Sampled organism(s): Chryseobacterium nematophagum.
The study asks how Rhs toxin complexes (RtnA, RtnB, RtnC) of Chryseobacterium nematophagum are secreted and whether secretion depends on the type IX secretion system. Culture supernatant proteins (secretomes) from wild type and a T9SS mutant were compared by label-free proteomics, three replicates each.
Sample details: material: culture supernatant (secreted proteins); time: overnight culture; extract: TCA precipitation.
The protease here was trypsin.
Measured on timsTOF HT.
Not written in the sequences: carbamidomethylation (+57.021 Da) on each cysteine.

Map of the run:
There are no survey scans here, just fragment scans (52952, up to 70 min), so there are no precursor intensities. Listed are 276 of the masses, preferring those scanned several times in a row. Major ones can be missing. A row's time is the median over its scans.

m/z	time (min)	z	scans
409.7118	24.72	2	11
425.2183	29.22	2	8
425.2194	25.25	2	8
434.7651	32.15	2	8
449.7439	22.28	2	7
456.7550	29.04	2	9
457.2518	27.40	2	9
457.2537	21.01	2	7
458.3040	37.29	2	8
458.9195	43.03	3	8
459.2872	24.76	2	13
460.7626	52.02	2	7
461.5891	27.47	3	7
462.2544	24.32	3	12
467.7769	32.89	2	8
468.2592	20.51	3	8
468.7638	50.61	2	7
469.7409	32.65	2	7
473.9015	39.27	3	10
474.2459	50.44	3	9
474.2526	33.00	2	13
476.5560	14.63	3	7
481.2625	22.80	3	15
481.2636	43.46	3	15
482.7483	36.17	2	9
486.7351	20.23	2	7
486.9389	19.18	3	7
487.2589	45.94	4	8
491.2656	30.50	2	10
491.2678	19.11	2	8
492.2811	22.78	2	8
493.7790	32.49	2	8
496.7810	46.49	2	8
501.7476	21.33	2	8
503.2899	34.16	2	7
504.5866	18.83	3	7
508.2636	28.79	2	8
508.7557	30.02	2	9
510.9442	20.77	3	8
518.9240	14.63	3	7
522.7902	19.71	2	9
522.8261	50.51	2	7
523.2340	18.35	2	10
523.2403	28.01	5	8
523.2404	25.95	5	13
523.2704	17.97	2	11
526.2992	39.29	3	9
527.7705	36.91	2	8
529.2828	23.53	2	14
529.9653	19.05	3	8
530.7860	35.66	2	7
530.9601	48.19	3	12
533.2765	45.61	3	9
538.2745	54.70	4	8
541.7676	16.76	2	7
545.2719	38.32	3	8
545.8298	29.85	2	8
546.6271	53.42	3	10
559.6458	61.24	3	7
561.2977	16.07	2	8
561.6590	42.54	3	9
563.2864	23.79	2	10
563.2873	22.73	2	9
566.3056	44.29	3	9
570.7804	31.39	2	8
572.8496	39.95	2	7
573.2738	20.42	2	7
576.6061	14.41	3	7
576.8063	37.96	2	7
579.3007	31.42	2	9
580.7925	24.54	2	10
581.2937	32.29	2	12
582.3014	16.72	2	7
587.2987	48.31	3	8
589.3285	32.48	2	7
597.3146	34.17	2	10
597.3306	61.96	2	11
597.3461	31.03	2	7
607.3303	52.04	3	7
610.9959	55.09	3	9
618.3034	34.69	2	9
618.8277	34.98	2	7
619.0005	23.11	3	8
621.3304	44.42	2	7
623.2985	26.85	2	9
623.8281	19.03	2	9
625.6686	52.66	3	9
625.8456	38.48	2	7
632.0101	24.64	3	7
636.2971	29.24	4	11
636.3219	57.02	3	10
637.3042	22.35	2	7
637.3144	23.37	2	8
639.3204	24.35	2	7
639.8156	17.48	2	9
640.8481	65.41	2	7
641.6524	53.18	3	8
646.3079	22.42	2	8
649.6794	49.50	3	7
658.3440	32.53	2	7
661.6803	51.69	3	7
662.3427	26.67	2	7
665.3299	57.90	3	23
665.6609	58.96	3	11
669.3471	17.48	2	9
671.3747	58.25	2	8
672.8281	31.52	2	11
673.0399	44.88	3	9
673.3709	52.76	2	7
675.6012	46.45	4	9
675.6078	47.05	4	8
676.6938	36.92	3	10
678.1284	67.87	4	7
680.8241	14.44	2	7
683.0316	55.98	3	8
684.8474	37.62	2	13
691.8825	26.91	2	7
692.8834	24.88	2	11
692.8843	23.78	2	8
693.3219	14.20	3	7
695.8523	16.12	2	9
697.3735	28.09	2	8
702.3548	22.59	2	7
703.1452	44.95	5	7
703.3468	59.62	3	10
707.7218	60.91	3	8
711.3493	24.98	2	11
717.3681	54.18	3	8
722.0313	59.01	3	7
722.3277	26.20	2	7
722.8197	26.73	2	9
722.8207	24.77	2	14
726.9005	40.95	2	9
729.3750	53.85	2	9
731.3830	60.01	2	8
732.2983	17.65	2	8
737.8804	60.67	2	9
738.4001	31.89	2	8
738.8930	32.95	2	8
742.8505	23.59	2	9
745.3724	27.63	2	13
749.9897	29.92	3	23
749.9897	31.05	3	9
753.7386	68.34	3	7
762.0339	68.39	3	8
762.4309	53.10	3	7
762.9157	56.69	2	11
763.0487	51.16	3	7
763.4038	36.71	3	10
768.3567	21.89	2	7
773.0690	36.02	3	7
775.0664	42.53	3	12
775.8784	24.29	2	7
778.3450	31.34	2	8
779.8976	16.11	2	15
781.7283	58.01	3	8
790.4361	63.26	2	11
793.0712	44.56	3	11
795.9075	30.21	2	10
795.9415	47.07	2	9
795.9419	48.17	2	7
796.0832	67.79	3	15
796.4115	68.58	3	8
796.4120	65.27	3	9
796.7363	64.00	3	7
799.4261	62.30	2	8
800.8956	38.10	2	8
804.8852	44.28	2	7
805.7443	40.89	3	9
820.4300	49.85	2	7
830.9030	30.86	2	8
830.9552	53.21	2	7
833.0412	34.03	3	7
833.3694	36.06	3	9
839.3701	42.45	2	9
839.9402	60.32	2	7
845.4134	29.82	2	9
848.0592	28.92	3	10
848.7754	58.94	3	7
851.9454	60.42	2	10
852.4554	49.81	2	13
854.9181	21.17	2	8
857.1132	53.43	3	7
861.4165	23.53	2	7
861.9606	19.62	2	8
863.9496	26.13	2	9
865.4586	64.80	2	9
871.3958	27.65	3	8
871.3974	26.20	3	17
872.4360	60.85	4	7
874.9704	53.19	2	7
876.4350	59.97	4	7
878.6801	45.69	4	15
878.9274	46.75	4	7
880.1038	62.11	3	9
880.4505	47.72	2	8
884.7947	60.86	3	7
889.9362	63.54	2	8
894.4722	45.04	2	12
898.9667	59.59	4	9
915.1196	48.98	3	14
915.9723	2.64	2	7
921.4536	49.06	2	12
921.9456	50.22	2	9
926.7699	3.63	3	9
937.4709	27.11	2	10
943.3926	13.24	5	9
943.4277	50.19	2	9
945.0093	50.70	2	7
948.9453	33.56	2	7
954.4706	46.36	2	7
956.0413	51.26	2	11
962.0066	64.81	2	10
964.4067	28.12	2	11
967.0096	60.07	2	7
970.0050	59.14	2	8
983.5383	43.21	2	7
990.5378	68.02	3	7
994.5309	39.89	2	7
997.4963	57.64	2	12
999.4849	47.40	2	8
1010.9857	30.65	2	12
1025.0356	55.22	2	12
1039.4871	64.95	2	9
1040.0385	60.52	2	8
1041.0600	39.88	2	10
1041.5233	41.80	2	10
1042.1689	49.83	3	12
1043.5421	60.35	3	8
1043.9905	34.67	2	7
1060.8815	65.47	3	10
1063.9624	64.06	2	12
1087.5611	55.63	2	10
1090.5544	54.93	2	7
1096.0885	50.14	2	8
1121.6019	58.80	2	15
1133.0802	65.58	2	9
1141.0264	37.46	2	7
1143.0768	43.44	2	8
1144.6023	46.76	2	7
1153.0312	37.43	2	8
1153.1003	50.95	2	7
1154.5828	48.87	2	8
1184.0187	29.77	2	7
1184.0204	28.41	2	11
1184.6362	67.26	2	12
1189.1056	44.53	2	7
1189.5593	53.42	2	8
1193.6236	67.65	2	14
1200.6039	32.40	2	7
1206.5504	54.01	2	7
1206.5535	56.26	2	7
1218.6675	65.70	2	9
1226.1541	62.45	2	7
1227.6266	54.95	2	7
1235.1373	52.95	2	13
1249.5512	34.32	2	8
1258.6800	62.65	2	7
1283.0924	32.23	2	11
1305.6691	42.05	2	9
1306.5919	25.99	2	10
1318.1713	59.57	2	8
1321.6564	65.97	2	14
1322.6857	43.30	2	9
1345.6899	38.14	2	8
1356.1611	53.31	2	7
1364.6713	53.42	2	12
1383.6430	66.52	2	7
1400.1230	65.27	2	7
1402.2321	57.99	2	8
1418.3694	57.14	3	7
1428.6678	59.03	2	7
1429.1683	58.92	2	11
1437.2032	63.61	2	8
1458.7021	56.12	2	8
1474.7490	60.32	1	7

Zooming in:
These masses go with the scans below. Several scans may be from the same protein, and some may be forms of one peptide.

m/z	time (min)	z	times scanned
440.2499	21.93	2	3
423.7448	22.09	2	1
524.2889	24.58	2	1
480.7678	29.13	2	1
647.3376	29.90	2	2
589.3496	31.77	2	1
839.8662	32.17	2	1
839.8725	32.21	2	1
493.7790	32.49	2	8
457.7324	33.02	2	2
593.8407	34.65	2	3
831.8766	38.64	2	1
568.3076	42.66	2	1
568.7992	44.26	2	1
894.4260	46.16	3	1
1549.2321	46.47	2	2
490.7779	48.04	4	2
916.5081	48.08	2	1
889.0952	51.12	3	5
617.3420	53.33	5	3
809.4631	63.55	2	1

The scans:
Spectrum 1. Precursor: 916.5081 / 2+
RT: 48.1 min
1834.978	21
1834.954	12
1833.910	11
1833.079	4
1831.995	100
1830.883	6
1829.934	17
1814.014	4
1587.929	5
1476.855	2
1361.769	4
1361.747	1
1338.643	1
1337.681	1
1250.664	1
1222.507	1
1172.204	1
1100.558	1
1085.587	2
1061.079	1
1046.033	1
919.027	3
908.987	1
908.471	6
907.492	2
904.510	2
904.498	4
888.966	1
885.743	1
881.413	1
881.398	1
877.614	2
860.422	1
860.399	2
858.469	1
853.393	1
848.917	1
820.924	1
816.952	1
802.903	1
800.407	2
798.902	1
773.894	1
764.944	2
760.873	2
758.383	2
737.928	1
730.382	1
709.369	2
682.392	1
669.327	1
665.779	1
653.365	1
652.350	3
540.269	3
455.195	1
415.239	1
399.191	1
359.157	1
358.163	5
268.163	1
Annotated peaks:
904.510,y7
1361.769,y11
737.928,y12^2+
1587.929,y13
358.163,b3
800.407,b7
540.269,b5-H2O
907.492,prec-H2O^2+
1831.995,prec
Suggested sequence: DEILSLEKPVIIFCR
Probability correct: 0.90
From: Rhodanese-like domain-containing protein (D1632_14205, A0A3M7L805)

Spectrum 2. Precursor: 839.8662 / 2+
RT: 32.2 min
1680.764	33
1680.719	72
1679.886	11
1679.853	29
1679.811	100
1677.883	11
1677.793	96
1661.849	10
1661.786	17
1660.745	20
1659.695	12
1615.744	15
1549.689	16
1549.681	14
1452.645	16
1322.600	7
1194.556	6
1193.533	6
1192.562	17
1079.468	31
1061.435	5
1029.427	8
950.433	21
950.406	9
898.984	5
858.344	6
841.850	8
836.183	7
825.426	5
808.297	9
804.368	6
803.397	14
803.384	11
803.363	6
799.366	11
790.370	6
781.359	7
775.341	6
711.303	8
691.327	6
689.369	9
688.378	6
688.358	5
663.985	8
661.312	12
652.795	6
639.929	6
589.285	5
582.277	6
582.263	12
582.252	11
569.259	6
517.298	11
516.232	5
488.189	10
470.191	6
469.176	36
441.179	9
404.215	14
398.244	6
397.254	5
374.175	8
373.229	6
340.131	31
Annotated peaks:
404.215,y4
517.298,y5
688.358,y7
803.384,y8
950.433,y9
1079.468,y10
1192.562,y11
661.312,y12^2+
1452.645,y13
1549.689,y14
775.341,y14^2+
652.795,y12-NH3^2+
340.131,b3-H2O
469.176,b4-H2O
582.263,b5-H2O
711.303,b6-H2O
858.344,b7-H2O
374.175,internal-MEL
Suggested sequence: EPMELEM(ox)DGNIEGAK
Probability correct: 0.99
From: Rhodanese-like domain-containing protein (D1632_14205, A0A3M7L805)

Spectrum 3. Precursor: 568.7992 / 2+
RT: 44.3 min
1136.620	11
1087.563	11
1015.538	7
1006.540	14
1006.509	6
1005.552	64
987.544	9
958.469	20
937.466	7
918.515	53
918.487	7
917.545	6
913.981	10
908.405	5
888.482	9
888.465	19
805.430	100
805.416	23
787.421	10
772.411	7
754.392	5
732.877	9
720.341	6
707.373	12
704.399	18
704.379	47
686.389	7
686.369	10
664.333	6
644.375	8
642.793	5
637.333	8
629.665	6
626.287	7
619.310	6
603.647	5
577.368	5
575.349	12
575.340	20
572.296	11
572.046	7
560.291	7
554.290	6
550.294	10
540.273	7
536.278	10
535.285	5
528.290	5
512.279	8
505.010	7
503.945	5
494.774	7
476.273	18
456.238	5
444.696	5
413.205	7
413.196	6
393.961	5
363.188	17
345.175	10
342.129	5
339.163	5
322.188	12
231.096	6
Annotated peaks:
363.188,y3
476.273,y4
575.340,y5
704.379,y6
805.430,y7
918.515,y8
1005.552,y9
345.175,y3-H2O
686.369,y6-H2O
787.421,y7-H2O
987.544,y9-H2O
231.096,internal-TE
Suggested sequence: MSLTEVLQ(deam)SK
Probability correct: 0.98
From: Rhodanese-like domain-containing protein (D1632_14205, A0A3M7L805)

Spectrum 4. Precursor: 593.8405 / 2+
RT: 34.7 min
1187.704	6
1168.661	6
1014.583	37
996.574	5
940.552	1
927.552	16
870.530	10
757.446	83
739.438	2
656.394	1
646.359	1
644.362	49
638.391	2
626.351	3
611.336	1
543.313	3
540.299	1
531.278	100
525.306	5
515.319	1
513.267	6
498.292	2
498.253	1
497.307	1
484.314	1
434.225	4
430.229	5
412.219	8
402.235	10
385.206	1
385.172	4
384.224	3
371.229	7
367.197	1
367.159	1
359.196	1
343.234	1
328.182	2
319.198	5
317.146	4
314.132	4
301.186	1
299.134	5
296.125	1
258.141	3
Annotated peaks:
319.198,y3
434.225,y4
531.278,y5
644.362,y6
757.446,y7
870.530,y8
927.552,y9
1014.583,y10
317.146,b4
430.229,b5
543.313,b6
656.394,b7
301.186,y3-H2O
513.267,y5-H2O
626.351,y6-H2O
739.438,y7-H2O
996.574,y10-H2O
299.134,b4-H2O
412.219,b5-H2O
525.306,b6-H2O
638.391,b7-H2O
402.235,a5
515.319,a6
371.229,internal-SGII
385.172,internal-PDTA
Suggested sequence: TASGIIIPDTAK
Probability correct: 0.99
From: Co-chaperonin GroES (groES, A0A3M7L5Y8)

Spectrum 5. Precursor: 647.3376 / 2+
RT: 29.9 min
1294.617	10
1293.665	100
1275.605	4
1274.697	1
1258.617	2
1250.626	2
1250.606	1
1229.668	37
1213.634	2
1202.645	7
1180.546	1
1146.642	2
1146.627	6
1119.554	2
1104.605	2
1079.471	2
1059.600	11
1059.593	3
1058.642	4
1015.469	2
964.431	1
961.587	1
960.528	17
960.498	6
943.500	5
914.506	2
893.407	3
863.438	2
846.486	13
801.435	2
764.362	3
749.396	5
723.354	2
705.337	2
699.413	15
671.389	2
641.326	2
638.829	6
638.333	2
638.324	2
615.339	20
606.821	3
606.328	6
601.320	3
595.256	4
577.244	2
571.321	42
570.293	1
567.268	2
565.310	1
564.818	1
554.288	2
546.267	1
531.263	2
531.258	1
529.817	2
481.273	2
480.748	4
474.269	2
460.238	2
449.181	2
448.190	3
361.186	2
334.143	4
Annotated peaks:
361.186,y3
474.269,y4
571.321,y5
699.413,y6
846.486,y7
960.528,y8
1059.593,y9
1146.627,y10
334.143,b3
448.190,b4
595.256,b5
723.354,b6
1119.554,b10
554.288,y5-NH3
943.500,y8-NH3
564.818,y10-H2O^2+
565.310,y10-NH3^2+
531.258,b5-CH4SO
577.244,b5-H2O
705.337,b6-H2O
615.339,prec-CH4SO^2+
638.333,prec-H2O^2+
638.829,prec-NH3^2+
1293.665,prec
Suggested sequence: M(ox)SVNFKPLADR
Probability correct: 0.99
From: Co-chaperonin GroES (groES, A0A3M7L5Y8)

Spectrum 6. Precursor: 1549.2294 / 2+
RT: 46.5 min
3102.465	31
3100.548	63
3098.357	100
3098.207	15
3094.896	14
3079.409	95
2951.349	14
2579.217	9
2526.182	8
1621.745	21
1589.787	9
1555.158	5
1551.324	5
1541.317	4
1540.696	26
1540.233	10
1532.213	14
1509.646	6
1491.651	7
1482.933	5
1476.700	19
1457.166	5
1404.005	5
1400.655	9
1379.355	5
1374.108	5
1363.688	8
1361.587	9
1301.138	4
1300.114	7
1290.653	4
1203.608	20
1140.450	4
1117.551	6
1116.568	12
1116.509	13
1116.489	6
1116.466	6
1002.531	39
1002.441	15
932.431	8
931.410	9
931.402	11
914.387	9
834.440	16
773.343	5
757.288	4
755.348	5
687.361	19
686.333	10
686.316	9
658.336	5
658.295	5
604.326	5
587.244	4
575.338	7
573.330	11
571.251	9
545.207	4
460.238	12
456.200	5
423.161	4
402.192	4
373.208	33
Annotated peaks:
373.208,y3
460.238,y4
573.330,y5
687.361,y6
834.440,y7
1002.531,y9
1116.568,y10
1203.608,y11
1290.653,y12
1476.700,y14
1589.787,y15
2526.182,y25
1457.166,y29^2+
686.316,b7
773.343,b8
931.410,b10
1002.441,b11
1116.489,b12
1361.587,b15
1621.745,b17
2951.349,b30
2579.217,y26-H2O
914.387,b10-NH3
1491.651,b16-NH3
1540.233,prec-H2O^2+
1540.696,prec-NH3^2+
Suggested sequence: IADSNANSSAANSSAFIDASSNPAFNLSPEK
Probability correct: 0.99
From: Uncharacterized protein (D1632_06710, A0A3M7LAU8)

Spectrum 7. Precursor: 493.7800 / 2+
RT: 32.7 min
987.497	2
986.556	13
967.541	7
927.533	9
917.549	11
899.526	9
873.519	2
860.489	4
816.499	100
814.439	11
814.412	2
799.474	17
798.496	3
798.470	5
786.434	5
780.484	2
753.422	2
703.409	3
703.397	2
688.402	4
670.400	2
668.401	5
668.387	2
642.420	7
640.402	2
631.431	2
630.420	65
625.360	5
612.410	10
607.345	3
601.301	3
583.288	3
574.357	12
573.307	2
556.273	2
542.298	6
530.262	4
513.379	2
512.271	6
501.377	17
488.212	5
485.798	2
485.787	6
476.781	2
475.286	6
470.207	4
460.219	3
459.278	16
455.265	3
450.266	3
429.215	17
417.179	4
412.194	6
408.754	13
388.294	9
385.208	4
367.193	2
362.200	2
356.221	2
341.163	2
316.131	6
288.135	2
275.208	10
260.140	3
Annotated peaks:
362.200,y3
475.286,y4
574.357,y5
703.397,y6
786.434,y7
899.526,y8
450.266,y8^2+
512.271,b5
625.360,b6
753.422,b7
385.208,y7-NH3^2+
607.345,b6-H2O
986.556,prec
Suggested sequence: SLT(-h2o)EVLQSK
Probability correct: 0.35
From: Rhodanese-like domain-containing protein (D1632_14205, A0A3M7L805), if the peptide is right

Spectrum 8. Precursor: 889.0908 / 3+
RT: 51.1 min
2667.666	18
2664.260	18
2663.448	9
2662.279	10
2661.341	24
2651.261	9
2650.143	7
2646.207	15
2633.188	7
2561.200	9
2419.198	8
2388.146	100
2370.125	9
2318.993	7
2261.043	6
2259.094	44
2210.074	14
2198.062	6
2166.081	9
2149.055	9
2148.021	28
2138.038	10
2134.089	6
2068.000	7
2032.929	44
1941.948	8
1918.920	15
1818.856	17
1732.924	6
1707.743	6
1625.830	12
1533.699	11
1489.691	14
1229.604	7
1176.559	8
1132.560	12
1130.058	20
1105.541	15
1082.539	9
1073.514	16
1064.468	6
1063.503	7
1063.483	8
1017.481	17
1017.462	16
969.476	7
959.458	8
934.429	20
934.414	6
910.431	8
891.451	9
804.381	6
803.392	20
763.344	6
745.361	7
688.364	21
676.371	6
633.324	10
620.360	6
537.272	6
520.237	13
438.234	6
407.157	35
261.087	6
Annotated peaks:
688.364,y7
803.392,y8
934.429,y9
1063.483,y10
1176.559,y11
1533.699,y14
1818.856,y16
959.458,y17^2+
2032.929,y18
1073.514,y19^2+
2259.094,y20
1130.058,y20^2+
2388.146,y21
407.157,b3
520.237,b4
633.324,b5
1132.560,b9
1229.604,b10
1489.691,b12
745.361,b12^2+
2370.125,y21-H2O
261.087,b2-NH3
Suggested sequence: NYELIDVREPMELEMDGNIEGAK
Probability correct: 0.99
From: Rhodanese-like domain-containing protein (D1632_14205, A0A3M7L805)

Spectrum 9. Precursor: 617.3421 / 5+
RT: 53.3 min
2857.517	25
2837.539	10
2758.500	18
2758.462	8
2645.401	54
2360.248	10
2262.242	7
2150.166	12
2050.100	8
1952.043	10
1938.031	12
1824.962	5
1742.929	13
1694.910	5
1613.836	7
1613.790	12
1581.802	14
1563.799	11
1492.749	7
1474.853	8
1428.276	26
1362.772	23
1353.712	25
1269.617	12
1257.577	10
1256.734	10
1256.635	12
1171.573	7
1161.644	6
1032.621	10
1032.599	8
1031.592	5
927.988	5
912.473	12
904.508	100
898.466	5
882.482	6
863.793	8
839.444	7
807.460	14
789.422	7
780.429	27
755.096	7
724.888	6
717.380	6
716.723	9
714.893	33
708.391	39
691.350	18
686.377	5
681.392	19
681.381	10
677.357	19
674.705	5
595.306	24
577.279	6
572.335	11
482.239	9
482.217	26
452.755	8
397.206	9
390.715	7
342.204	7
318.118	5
Annotated peaks:
482.217,y3
595.306,y4
708.391,y5
807.460,y6
904.508,y7
452.755,y7^2+
1032.599,y8
1161.644,y9
681.381,y11^2+
1474.853,y12
2360.248,y19
2645.401,y22
882.482,y22^3+
2758.462,y23
1428.276,y24^2+
318.118,y2-NH3
691.350,y5-NH3
1256.734,y10-H2O
2837.539,y24-H2O
397.206,internal-PLGE
Suggested sequence: NIPLGEVEDRKDEILSLEKPVIIFCR
Probability correct: 0.99
From: Rhodanese-like domain-containing protein (D1632_14205, A0A3M7L805)

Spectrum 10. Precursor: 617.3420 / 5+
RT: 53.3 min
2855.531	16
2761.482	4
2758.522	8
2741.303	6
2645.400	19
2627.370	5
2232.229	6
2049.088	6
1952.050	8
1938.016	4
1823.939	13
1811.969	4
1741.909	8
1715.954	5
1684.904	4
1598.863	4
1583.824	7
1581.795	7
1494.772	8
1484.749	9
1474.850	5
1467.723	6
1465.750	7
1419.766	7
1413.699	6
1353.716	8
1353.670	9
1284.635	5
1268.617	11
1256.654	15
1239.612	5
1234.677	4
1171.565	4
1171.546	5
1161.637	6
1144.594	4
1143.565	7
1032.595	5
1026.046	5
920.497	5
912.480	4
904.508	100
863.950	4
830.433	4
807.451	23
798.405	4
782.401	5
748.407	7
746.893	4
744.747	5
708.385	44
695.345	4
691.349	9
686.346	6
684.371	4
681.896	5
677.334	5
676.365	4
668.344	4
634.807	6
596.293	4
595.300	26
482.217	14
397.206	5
Same precursor as scan 9 and at about the same time. The peaks in common include that scan's y4, y5, y6, y7, y8, y9, y12 and y22.
Annotated peaks:
482.217,y3
595.300,y4
708.385,y5
807.451,y6
904.508,y7
1032.595,y8
1161.637,y9
1474.850,y12
2645.400,y22
2758.522,y23
2855.531,y24
1026.046,b18^2+
684.371,b18^3+
691.349,y5-NH3
2627.370,y22-H2O
1419.766,y24-NH3^2+
397.206,internal-PLGE
Suggested sequence: NIPLGEVEDRKDEILSLEKPVIIFCR
Probability correct: 0.90
From: Rhodanese-like domain-containing protein (D1632_14205, A0A3M7L805)

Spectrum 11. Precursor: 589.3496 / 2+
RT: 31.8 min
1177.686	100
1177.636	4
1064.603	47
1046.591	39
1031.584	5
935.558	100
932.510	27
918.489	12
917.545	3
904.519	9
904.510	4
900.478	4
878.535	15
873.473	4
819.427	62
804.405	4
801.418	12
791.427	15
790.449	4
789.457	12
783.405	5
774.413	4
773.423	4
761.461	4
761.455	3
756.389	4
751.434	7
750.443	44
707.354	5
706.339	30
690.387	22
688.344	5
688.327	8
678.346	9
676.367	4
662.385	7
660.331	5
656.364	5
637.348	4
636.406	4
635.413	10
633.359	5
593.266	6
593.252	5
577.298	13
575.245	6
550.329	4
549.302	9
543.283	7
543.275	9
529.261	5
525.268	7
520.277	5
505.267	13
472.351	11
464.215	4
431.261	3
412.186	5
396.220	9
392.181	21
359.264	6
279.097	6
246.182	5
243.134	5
Annotated peaks:
246.182,y2
359.264,y3
472.351,y4
635.413,y5
750.443,y6
878.535,y7
935.558,y8
1064.603,y9
243.134,b2
543.275,b5
706.339,b6
819.427,b7
932.510,b8
1031.584,b9
431.261,y7-NH3^2+
917.545,y8-H2O
1046.591,y9-H2O
525.268,b5-H2O
688.327,b6-H2O
801.418,b7-H2O
678.346,a6
791.427,a7
904.519,a8
1177.686,prec
279.097,internal-DY
392.181,internal-DYL
464.215,internal-GKDY
505.267,internal-DYLI
520.277,internal-KDYL
Suggested sequence: LEGKDYLIVK
Probability correct: 0.99
From: Co-chaperonin GroES (groES, A0A3M7L5Y8)

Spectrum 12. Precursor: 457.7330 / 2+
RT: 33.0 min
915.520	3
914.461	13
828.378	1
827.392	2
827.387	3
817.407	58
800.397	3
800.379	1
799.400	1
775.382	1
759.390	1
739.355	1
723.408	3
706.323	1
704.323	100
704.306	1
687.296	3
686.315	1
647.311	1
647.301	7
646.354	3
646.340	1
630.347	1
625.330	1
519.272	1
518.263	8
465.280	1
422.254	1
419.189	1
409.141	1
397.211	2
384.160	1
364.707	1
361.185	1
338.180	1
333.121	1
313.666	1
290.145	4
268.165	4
Annotated peaks:
290.145,y2
419.189,y3
518.263,y4
647.301,y5
704.323,y6
817.407,y7
268.165,b3
397.211,b4
625.330,b6
686.315,y6-H2O
687.296,y6-NH3
799.400,y7-H2O
800.379,y7-NH3
914.461,prec
Suggested sequence: PLGEVEDR
Probability correct: 0.99
From: Rhodanese-like domain-containing protein (D1632_14205, A0A3M7L805)

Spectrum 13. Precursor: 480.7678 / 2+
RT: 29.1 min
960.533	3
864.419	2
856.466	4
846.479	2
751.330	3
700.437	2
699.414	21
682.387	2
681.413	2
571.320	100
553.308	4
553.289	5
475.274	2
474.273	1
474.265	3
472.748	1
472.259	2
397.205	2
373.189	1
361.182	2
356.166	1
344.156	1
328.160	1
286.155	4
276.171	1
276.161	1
Compared with scan 5, this peptide measures about 333.14 Da lighter. Recurring here: that scan's y3, y4, y5, y6 and y7.
Annotated peaks:
361.182,y3
474.265,y4
571.320,y5
699.414,y6
846.479,y7
344.156,y3-NH3
553.308,y5-H2O
682.387,y6-NH3
373.189,b3-NH3
276.171,internal-FK
397.205,internal-PLAD
Suggested sequence: NFKPLADR
Probability correct: 0.99
From: Co-chaperonin GroES (groES, A0A3M7L5Y8)

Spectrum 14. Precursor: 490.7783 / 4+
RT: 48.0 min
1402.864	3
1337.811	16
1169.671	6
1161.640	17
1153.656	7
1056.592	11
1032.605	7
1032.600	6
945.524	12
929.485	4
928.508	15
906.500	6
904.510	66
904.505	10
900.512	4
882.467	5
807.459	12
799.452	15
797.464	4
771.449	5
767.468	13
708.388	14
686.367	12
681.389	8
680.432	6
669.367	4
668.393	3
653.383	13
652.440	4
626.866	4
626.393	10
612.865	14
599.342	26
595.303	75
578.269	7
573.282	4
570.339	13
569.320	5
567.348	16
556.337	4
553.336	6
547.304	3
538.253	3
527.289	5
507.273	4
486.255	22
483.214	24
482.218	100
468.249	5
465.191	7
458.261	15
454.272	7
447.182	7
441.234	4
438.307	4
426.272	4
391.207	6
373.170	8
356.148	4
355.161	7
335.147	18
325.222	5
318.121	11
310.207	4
Compared with scan 1, the neutral mass is about 128.08 Da heavier. Recurring here: that scan's y7. Moved by the same mass: that scan's b3 to 486.255 (b4 here), b7 to 928.508 (b8 here).
Annotated peaks:
335.147,y2
482.218,y3
595.303,y4
708.388,y5
807.459,y6
904.510,y7
1032.600,y8
1161.640,y9
681.389,y11^2+
373.170,b3
486.255,b4
599.342,b5
686.367,b6
799.452,b7
928.508,b8
1056.592,b9
1153.656,b10
626.866,b11^2+
318.121,y2-NH3
465.191,y3-NH3
578.269,y4-NH3
355.161,b3-H2O
356.148,b3-NH3
468.249,b4-H2O
458.261,a4
325.222,internal-KPV
438.307,internal-KPVI
Suggested sequence: KDEILSLEKPVIIFCR
Probability correct: 0.99
From: Rhodanese-like domain-containing protein (D1632_14205, A0A3M7L805)

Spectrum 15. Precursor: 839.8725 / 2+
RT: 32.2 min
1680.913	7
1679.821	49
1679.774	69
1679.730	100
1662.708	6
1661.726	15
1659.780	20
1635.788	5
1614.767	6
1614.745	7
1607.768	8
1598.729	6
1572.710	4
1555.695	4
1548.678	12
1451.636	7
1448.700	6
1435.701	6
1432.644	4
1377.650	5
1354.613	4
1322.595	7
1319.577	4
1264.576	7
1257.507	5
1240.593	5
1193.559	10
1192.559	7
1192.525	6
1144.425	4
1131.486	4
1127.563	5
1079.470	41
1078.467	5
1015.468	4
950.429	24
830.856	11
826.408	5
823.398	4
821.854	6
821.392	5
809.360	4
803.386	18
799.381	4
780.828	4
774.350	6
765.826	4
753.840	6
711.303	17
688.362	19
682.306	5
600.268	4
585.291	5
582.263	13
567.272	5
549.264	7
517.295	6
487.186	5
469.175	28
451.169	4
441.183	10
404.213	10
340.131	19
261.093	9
Same precursor as scan 2 and at about the same time. The peaks in common include that scan's y4, y5, y7, y8, y9, y10 and y11.
Annotated peaks:
404.213,y4
517.295,y5
688.362,y7
803.386,y8
950.429,y9
1079.470,y10
1192.559,y11
487.186,b4
600.268,b5
1015.468,y10-CH4SO
340.131,b3-H2O
469.175,b4-H2O
582.263,b5-H2O
711.303,b6-H2O
1144.425,b10-H2O
1257.507,b11-H2O
830.856,prec-H2O^2+
Suggested sequence: EPMELEM(ox)DGNIEGAK
Probability correct: 0.99
From: Rhodanese-like domain-containing protein (D1632_14205, A0A3M7L805)

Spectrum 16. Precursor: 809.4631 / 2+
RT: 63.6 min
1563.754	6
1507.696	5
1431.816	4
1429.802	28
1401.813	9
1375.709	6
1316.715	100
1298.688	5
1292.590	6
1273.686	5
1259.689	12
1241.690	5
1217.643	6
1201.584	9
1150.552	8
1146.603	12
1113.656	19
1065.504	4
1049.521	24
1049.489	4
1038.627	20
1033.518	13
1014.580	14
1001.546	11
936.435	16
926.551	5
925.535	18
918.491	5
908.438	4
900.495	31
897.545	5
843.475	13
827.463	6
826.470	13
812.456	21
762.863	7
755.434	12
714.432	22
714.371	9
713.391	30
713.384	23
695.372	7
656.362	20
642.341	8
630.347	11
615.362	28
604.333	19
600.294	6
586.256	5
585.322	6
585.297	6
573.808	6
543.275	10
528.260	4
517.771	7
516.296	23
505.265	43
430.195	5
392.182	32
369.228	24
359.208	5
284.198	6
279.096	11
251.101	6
Annotated peaks:
1014.580,y10
1113.656,y11
279.096,b2
392.182,b3
505.265,b4
604.333,b5
918.491,b8
1033.518,b9
1146.603,b10
573.808,b10^2+
1259.689,b11
630.347,b11^2+
1316.715,b12
1429.802,b13
284.198,y3-H2O
1241.690,b11-H2O
1298.688,b12-H2O
251.101,a2
430.195,internal-KEGD
Suggested sequence: DYLIVKEGDLLGIIG
Probability correct: 0.99
From: Co-chaperonin GroES (groES, A0A3M7L5Y8)

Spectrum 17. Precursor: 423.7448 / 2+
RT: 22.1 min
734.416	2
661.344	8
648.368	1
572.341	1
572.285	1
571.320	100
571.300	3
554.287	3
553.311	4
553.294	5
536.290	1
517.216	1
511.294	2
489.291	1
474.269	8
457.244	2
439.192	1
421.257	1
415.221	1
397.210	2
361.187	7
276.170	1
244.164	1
Relative to scan 13, the neutral mass is about 114.05 Da lighter. The peaks in common include scan 13's y3, y4 and y5.
Annotated peaks:
361.187,y3
474.269,y4
571.320,y5
276.170,b2
457.244,y4-NH3
553.311,y5-H2O
554.287,y5-NH3
397.210,internal-PLAD
Suggested sequence: FKPLADR
Probability correct: 0.90
From: Co-chaperonin GroES (groES, A0A3M7L5Y8)

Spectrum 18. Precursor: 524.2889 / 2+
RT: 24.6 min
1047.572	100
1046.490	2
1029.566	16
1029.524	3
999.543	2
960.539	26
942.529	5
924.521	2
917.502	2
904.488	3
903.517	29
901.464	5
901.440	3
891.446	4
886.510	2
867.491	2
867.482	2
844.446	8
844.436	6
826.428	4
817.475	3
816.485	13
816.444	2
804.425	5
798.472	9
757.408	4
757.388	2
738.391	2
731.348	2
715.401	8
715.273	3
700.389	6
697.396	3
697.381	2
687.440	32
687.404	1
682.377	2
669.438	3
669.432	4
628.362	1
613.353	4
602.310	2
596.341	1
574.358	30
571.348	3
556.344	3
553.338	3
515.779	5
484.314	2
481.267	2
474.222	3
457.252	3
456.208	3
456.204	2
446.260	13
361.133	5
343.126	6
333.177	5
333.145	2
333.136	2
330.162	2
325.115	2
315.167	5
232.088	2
Annotated peaks:
333.177,y3
446.260,y4
574.358,y5
687.440,y6
816.485,y7
903.517,y8
960.539,y9
361.133,b4
474.222,b5
602.310,b6
715.401,b7
844.446,b8
901.464,b9
315.167,y3-H2O
556.344,y5-H2O
669.432,y6-H2O
798.472,y7-H2O
942.529,y9-H2O
343.126,b4-H2O
456.208,b5-H2O
697.381,b7-H2O
826.428,b8-H2O
687.404,a7
816.444,a8
515.779,prec-NH3^2+
1047.572,prec
484.314,internal-ELKL
Suggested sequence: SGSELKLEGK
Probability correct: 0.99
From: Co-chaperonin GroES (groES, A0A3M7L5Y8)

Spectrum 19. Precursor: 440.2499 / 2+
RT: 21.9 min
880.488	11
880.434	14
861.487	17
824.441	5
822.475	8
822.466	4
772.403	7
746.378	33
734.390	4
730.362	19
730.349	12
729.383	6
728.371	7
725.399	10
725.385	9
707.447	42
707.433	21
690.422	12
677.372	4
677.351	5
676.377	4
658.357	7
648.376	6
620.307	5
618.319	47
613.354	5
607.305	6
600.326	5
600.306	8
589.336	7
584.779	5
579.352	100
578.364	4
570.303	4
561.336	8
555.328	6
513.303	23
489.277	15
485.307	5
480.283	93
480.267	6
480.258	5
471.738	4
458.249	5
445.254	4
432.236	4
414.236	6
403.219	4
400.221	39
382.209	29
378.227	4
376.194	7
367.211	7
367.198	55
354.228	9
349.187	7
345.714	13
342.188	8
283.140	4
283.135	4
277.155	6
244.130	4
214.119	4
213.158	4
Annotated peaks:
367.198,y3
480.283,y4
579.352,y5
707.447,y6
354.228,y6^2+
822.475,y7
400.221,b4
513.303,b5
349.187,y3-H2O
690.422,y6-NH3
345.714,y6-NH3^2+
283.140,b3-H2O
382.209,b4-H2O
658.357,b6-H2O
485.307,a5
213.158,internal-VL
244.130,internal-DK
277.155,internal-LY
Suggested sequence: GDKVLYGK
Probability correct: 0.99
From: Co-chaperonin GroES (groES, A0A3M7L5Y8)

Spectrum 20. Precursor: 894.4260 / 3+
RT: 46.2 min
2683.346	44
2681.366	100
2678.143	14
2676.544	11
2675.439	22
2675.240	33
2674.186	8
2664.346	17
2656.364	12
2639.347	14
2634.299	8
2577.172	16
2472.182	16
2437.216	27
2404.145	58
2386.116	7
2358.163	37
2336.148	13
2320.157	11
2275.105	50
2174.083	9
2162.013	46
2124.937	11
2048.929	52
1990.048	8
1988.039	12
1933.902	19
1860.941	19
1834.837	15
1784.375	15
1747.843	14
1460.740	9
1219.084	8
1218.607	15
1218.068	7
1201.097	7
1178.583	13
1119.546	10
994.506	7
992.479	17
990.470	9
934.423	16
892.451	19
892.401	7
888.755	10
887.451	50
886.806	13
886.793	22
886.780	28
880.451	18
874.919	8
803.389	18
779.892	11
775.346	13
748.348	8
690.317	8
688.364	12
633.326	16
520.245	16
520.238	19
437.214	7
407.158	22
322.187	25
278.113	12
Against scan 8, the neutral mass is about 16.01 Da heavier. Shared peaks include that scan's b3, b4, b5, y7, y8 and y9. Moved by the same mass: scan 8's y16 to 1834.837, y18 to 2048.929, y20 to 2275.105, y21 to 2404.145.
Annotated peaks:
688.364,y7
803.389,y8
934.423,y9
775.346,y14^2+
1834.837,y16
1933.902,y17
2048.929,y18
2162.013,y19
2275.105,y20
2404.145,y21
278.113,b2
407.158,b3
520.238,b4
633.326,b5
748.348,b6
1747.843,b14
2386.116,y21-H2O
888.755,prec-NH3^3+
Suggested sequence: NYELIDVREPM(ox)ELEMDGNIEGAK
Probability correct: 0.90
From: Rhodanese-like domain-containing protein (D1632_14205, A0A3M7L805)

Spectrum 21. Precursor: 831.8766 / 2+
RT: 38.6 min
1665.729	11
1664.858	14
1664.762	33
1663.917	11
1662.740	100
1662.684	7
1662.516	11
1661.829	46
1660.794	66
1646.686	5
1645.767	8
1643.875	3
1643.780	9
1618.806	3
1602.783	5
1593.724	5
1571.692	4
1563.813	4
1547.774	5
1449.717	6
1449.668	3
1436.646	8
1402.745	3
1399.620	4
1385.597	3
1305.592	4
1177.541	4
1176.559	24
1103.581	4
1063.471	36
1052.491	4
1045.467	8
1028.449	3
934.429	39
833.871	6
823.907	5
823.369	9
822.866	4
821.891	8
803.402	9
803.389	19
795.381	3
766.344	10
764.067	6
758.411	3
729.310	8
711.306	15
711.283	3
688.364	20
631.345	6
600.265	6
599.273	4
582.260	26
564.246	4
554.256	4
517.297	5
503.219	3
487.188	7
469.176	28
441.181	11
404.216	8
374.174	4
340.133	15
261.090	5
Against scan 2, this peptide measures about 15.98 Da lighter. Shared peaks include that scan's y4, y5, y7 and y8. Shifted by that mass: that scan's y10 to 1063.471, y11 to 1176.559, y13 to 1436.646.
Annotated peaks:
404.216,y4
517.297,y5
631.345,y6
688.364,y7
803.389,y8
934.429,y9
1063.471,y10
1176.559,y11
1305.592,y12
1436.646,y13
487.188,b4
600.265,b5
729.310,b6
1045.467,y10-H2O
340.133,b3-H2O
469.176,b4-H2O
582.260,b5-H2O
711.306,b6-H2O
822.866,prec-H2O^2+
823.369,prec-NH3^2+
1662.740,prec
374.174,internal-MEL
503.219,internal-MELE
Suggested sequence: EPMELEMDGNIEGAK
Probability correct: 0.99
From: Rhodanese-like domain-containing protein (D1632_14205, A0A3M7L805)

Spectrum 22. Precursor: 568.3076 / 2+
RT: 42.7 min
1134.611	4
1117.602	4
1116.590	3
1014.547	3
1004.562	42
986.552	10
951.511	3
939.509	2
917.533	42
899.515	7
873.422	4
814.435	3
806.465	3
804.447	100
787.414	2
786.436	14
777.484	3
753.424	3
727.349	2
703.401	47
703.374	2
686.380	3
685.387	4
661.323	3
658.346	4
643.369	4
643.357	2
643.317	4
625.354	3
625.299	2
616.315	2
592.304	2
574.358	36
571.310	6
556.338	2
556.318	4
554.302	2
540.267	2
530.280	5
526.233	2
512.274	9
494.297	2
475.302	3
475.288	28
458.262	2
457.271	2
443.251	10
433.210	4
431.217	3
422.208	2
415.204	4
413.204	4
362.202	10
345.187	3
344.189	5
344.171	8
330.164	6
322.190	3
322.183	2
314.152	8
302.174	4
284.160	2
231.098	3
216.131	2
Compared with scan 3, this peptide measures about 0.98 Da lighter. Moved by the same mass: that scan's y3 to 362.202, y4 to 475.288, y5 to 574.358, y6 to 703.401, y7 to 804.447.
Annotated peaks:
362.202,y3
475.288,y4
574.358,y5
703.401,y6
804.447,y7
917.533,y8
1004.562,y9
433.210,b4
661.323,b6
216.131,y2-H2O
344.189,y3-H2O
458.262,y4-NH3
685.387,y6-H2O
686.380,y6-NH3
786.436,y7-H2O
787.414,y7-NH3
899.515,y8-H2O
986.552,y9-H2O
314.152,b3-H2O
415.204,b4-H2O
643.317,b6-H2O
231.098,internal-TE
284.160,internal-SLT-H2O
302.174,internal-SLT
330.164,internal-TEV
431.217,internal-SLTE
443.251,internal-LTEV
Suggested sequence: MSLTEVLQSK
Probability correct: 0.99
From: Rhodanese-like domain-containing protein (D1632_14205, A0A3M7L805)

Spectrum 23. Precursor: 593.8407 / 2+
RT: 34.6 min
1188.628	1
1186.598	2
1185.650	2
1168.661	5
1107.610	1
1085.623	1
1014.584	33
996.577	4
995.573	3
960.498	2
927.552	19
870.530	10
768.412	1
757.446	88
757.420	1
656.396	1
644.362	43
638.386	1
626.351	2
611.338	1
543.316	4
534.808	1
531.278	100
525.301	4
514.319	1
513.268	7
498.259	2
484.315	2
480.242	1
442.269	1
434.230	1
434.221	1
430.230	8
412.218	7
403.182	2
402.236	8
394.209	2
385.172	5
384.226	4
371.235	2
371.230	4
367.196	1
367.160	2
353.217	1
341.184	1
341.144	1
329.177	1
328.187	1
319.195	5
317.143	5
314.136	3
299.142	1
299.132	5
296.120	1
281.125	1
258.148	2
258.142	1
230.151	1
Same precursor as scan 4 and at about the same time. Shared peaks include scan 4's y3, y4, y5, y6, y7, y8, y9 and y10.
Annotated peaks:
319.195,y3
434.221,y4
531.278,y5
644.362,y6
757.446,y7
870.530,y8
927.552,y9
1014.584,y10
1085.623,y11
317.143,b4
430.230,b5
543.316,b6
656.396,b7
513.268,y5-H2O
626.351,y6-H2O
996.577,y10-H2O
299.132,b4-H2O
412.218,b5-H2O
525.301,b6-H2O
638.386,b7-H2O
402.236,a5
314.136,internal-PDT
371.230,internal-SGII
385.172,internal-PDTA
Suggested sequence: TASGIIIPDTAK
Probability correct: 0.99
From: Co-chaperonin GroES (groES, A0A3M7L5Y8)

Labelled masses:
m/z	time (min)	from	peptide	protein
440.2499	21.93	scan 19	GDKVLYGK	groES
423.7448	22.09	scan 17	FKPLADR	groES
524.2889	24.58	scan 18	SGSELKLEGK	groES
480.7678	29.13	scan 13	NFKPLADR	groES
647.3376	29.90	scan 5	M(ox)SVNFKPLADR	groES
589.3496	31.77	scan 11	LEGKDYLIVK	groES
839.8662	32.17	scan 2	EPMELEM(ox)DGNIEGAK	Rhodanese-like domain-containing protein (A0A3M7L805)
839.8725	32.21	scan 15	EPMELEM(ox)DGNIEGAK	Rhodanese-like domain-containing protein (A0A3M7L805)
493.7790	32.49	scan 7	SLT(-h2o)EVLQSK (only a guess)	Rhodanese-like domain-containing protein (A0A3M7L805), if the peptide is right
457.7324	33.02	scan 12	PLGEVEDR	Rhodanese-like domain-containing protein (A0A3M7L805)
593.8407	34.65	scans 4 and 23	TASGIIIPDTAK	groES
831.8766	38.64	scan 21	EPMELEMDGNIEGAK	Rhodanese-like domain-containing protein (A0A3M7L805)
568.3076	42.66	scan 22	MSLTEVLQSK	Rhodanese-like domain-containing protein (A0A3M7L805)
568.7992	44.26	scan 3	MSLTEVLQ(deam)SK	Rhodanese-like domain-containing protein (A0A3M7L805)
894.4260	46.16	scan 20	NYELIDVREPM(ox)ELEMDGNIEGAK	Rhodanese-like domain-containing protein (A0A3M7L805)
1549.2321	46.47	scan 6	IADSNANSSAANSSAFIDASSNPAFNLSPEK	Uncharacterized protein (A0A3M7LAU8)
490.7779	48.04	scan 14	KDEILSLEKPVIIFCR	Rhodanese-like domain-containing protein (A0A3M7L805)
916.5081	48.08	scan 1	DEILSLEKPVIIFCR	Rhodanese-like domain-containing protein (A0A3M7L805)
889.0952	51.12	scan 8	NYELIDVREPMELEMDGNIEGAK	Rhodanese-like domain-containing protein (A0A3M7L805)
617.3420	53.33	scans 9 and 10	NIPLGEVEDRKDEILSLEKPVIIFCR	Rhodanese-like domain-containing protein (A0A3M7L805)
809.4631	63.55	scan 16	DYLIVKEGDLLGIIG	groES

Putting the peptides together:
- Scans 1, 2, 3, 8, 9, 10, 12, 14, 15, 20, 21 and 22: 7 peptides of Rhodanese-like domain-containing protein (D1632_14205, A0A3M7L805). These scans cover residues 1-59 of its 99 residues. Scan 7 may belong here too.
- Scans 4, 5, 11, 13, 16, 17, 18, 19 and 23: 8 peptides of Co-chaperonin GroES (groES, A0A3M7L5Y8). These scans cover residues 1-11, 23-34, 59-66 and 68-92 of its 92 residues.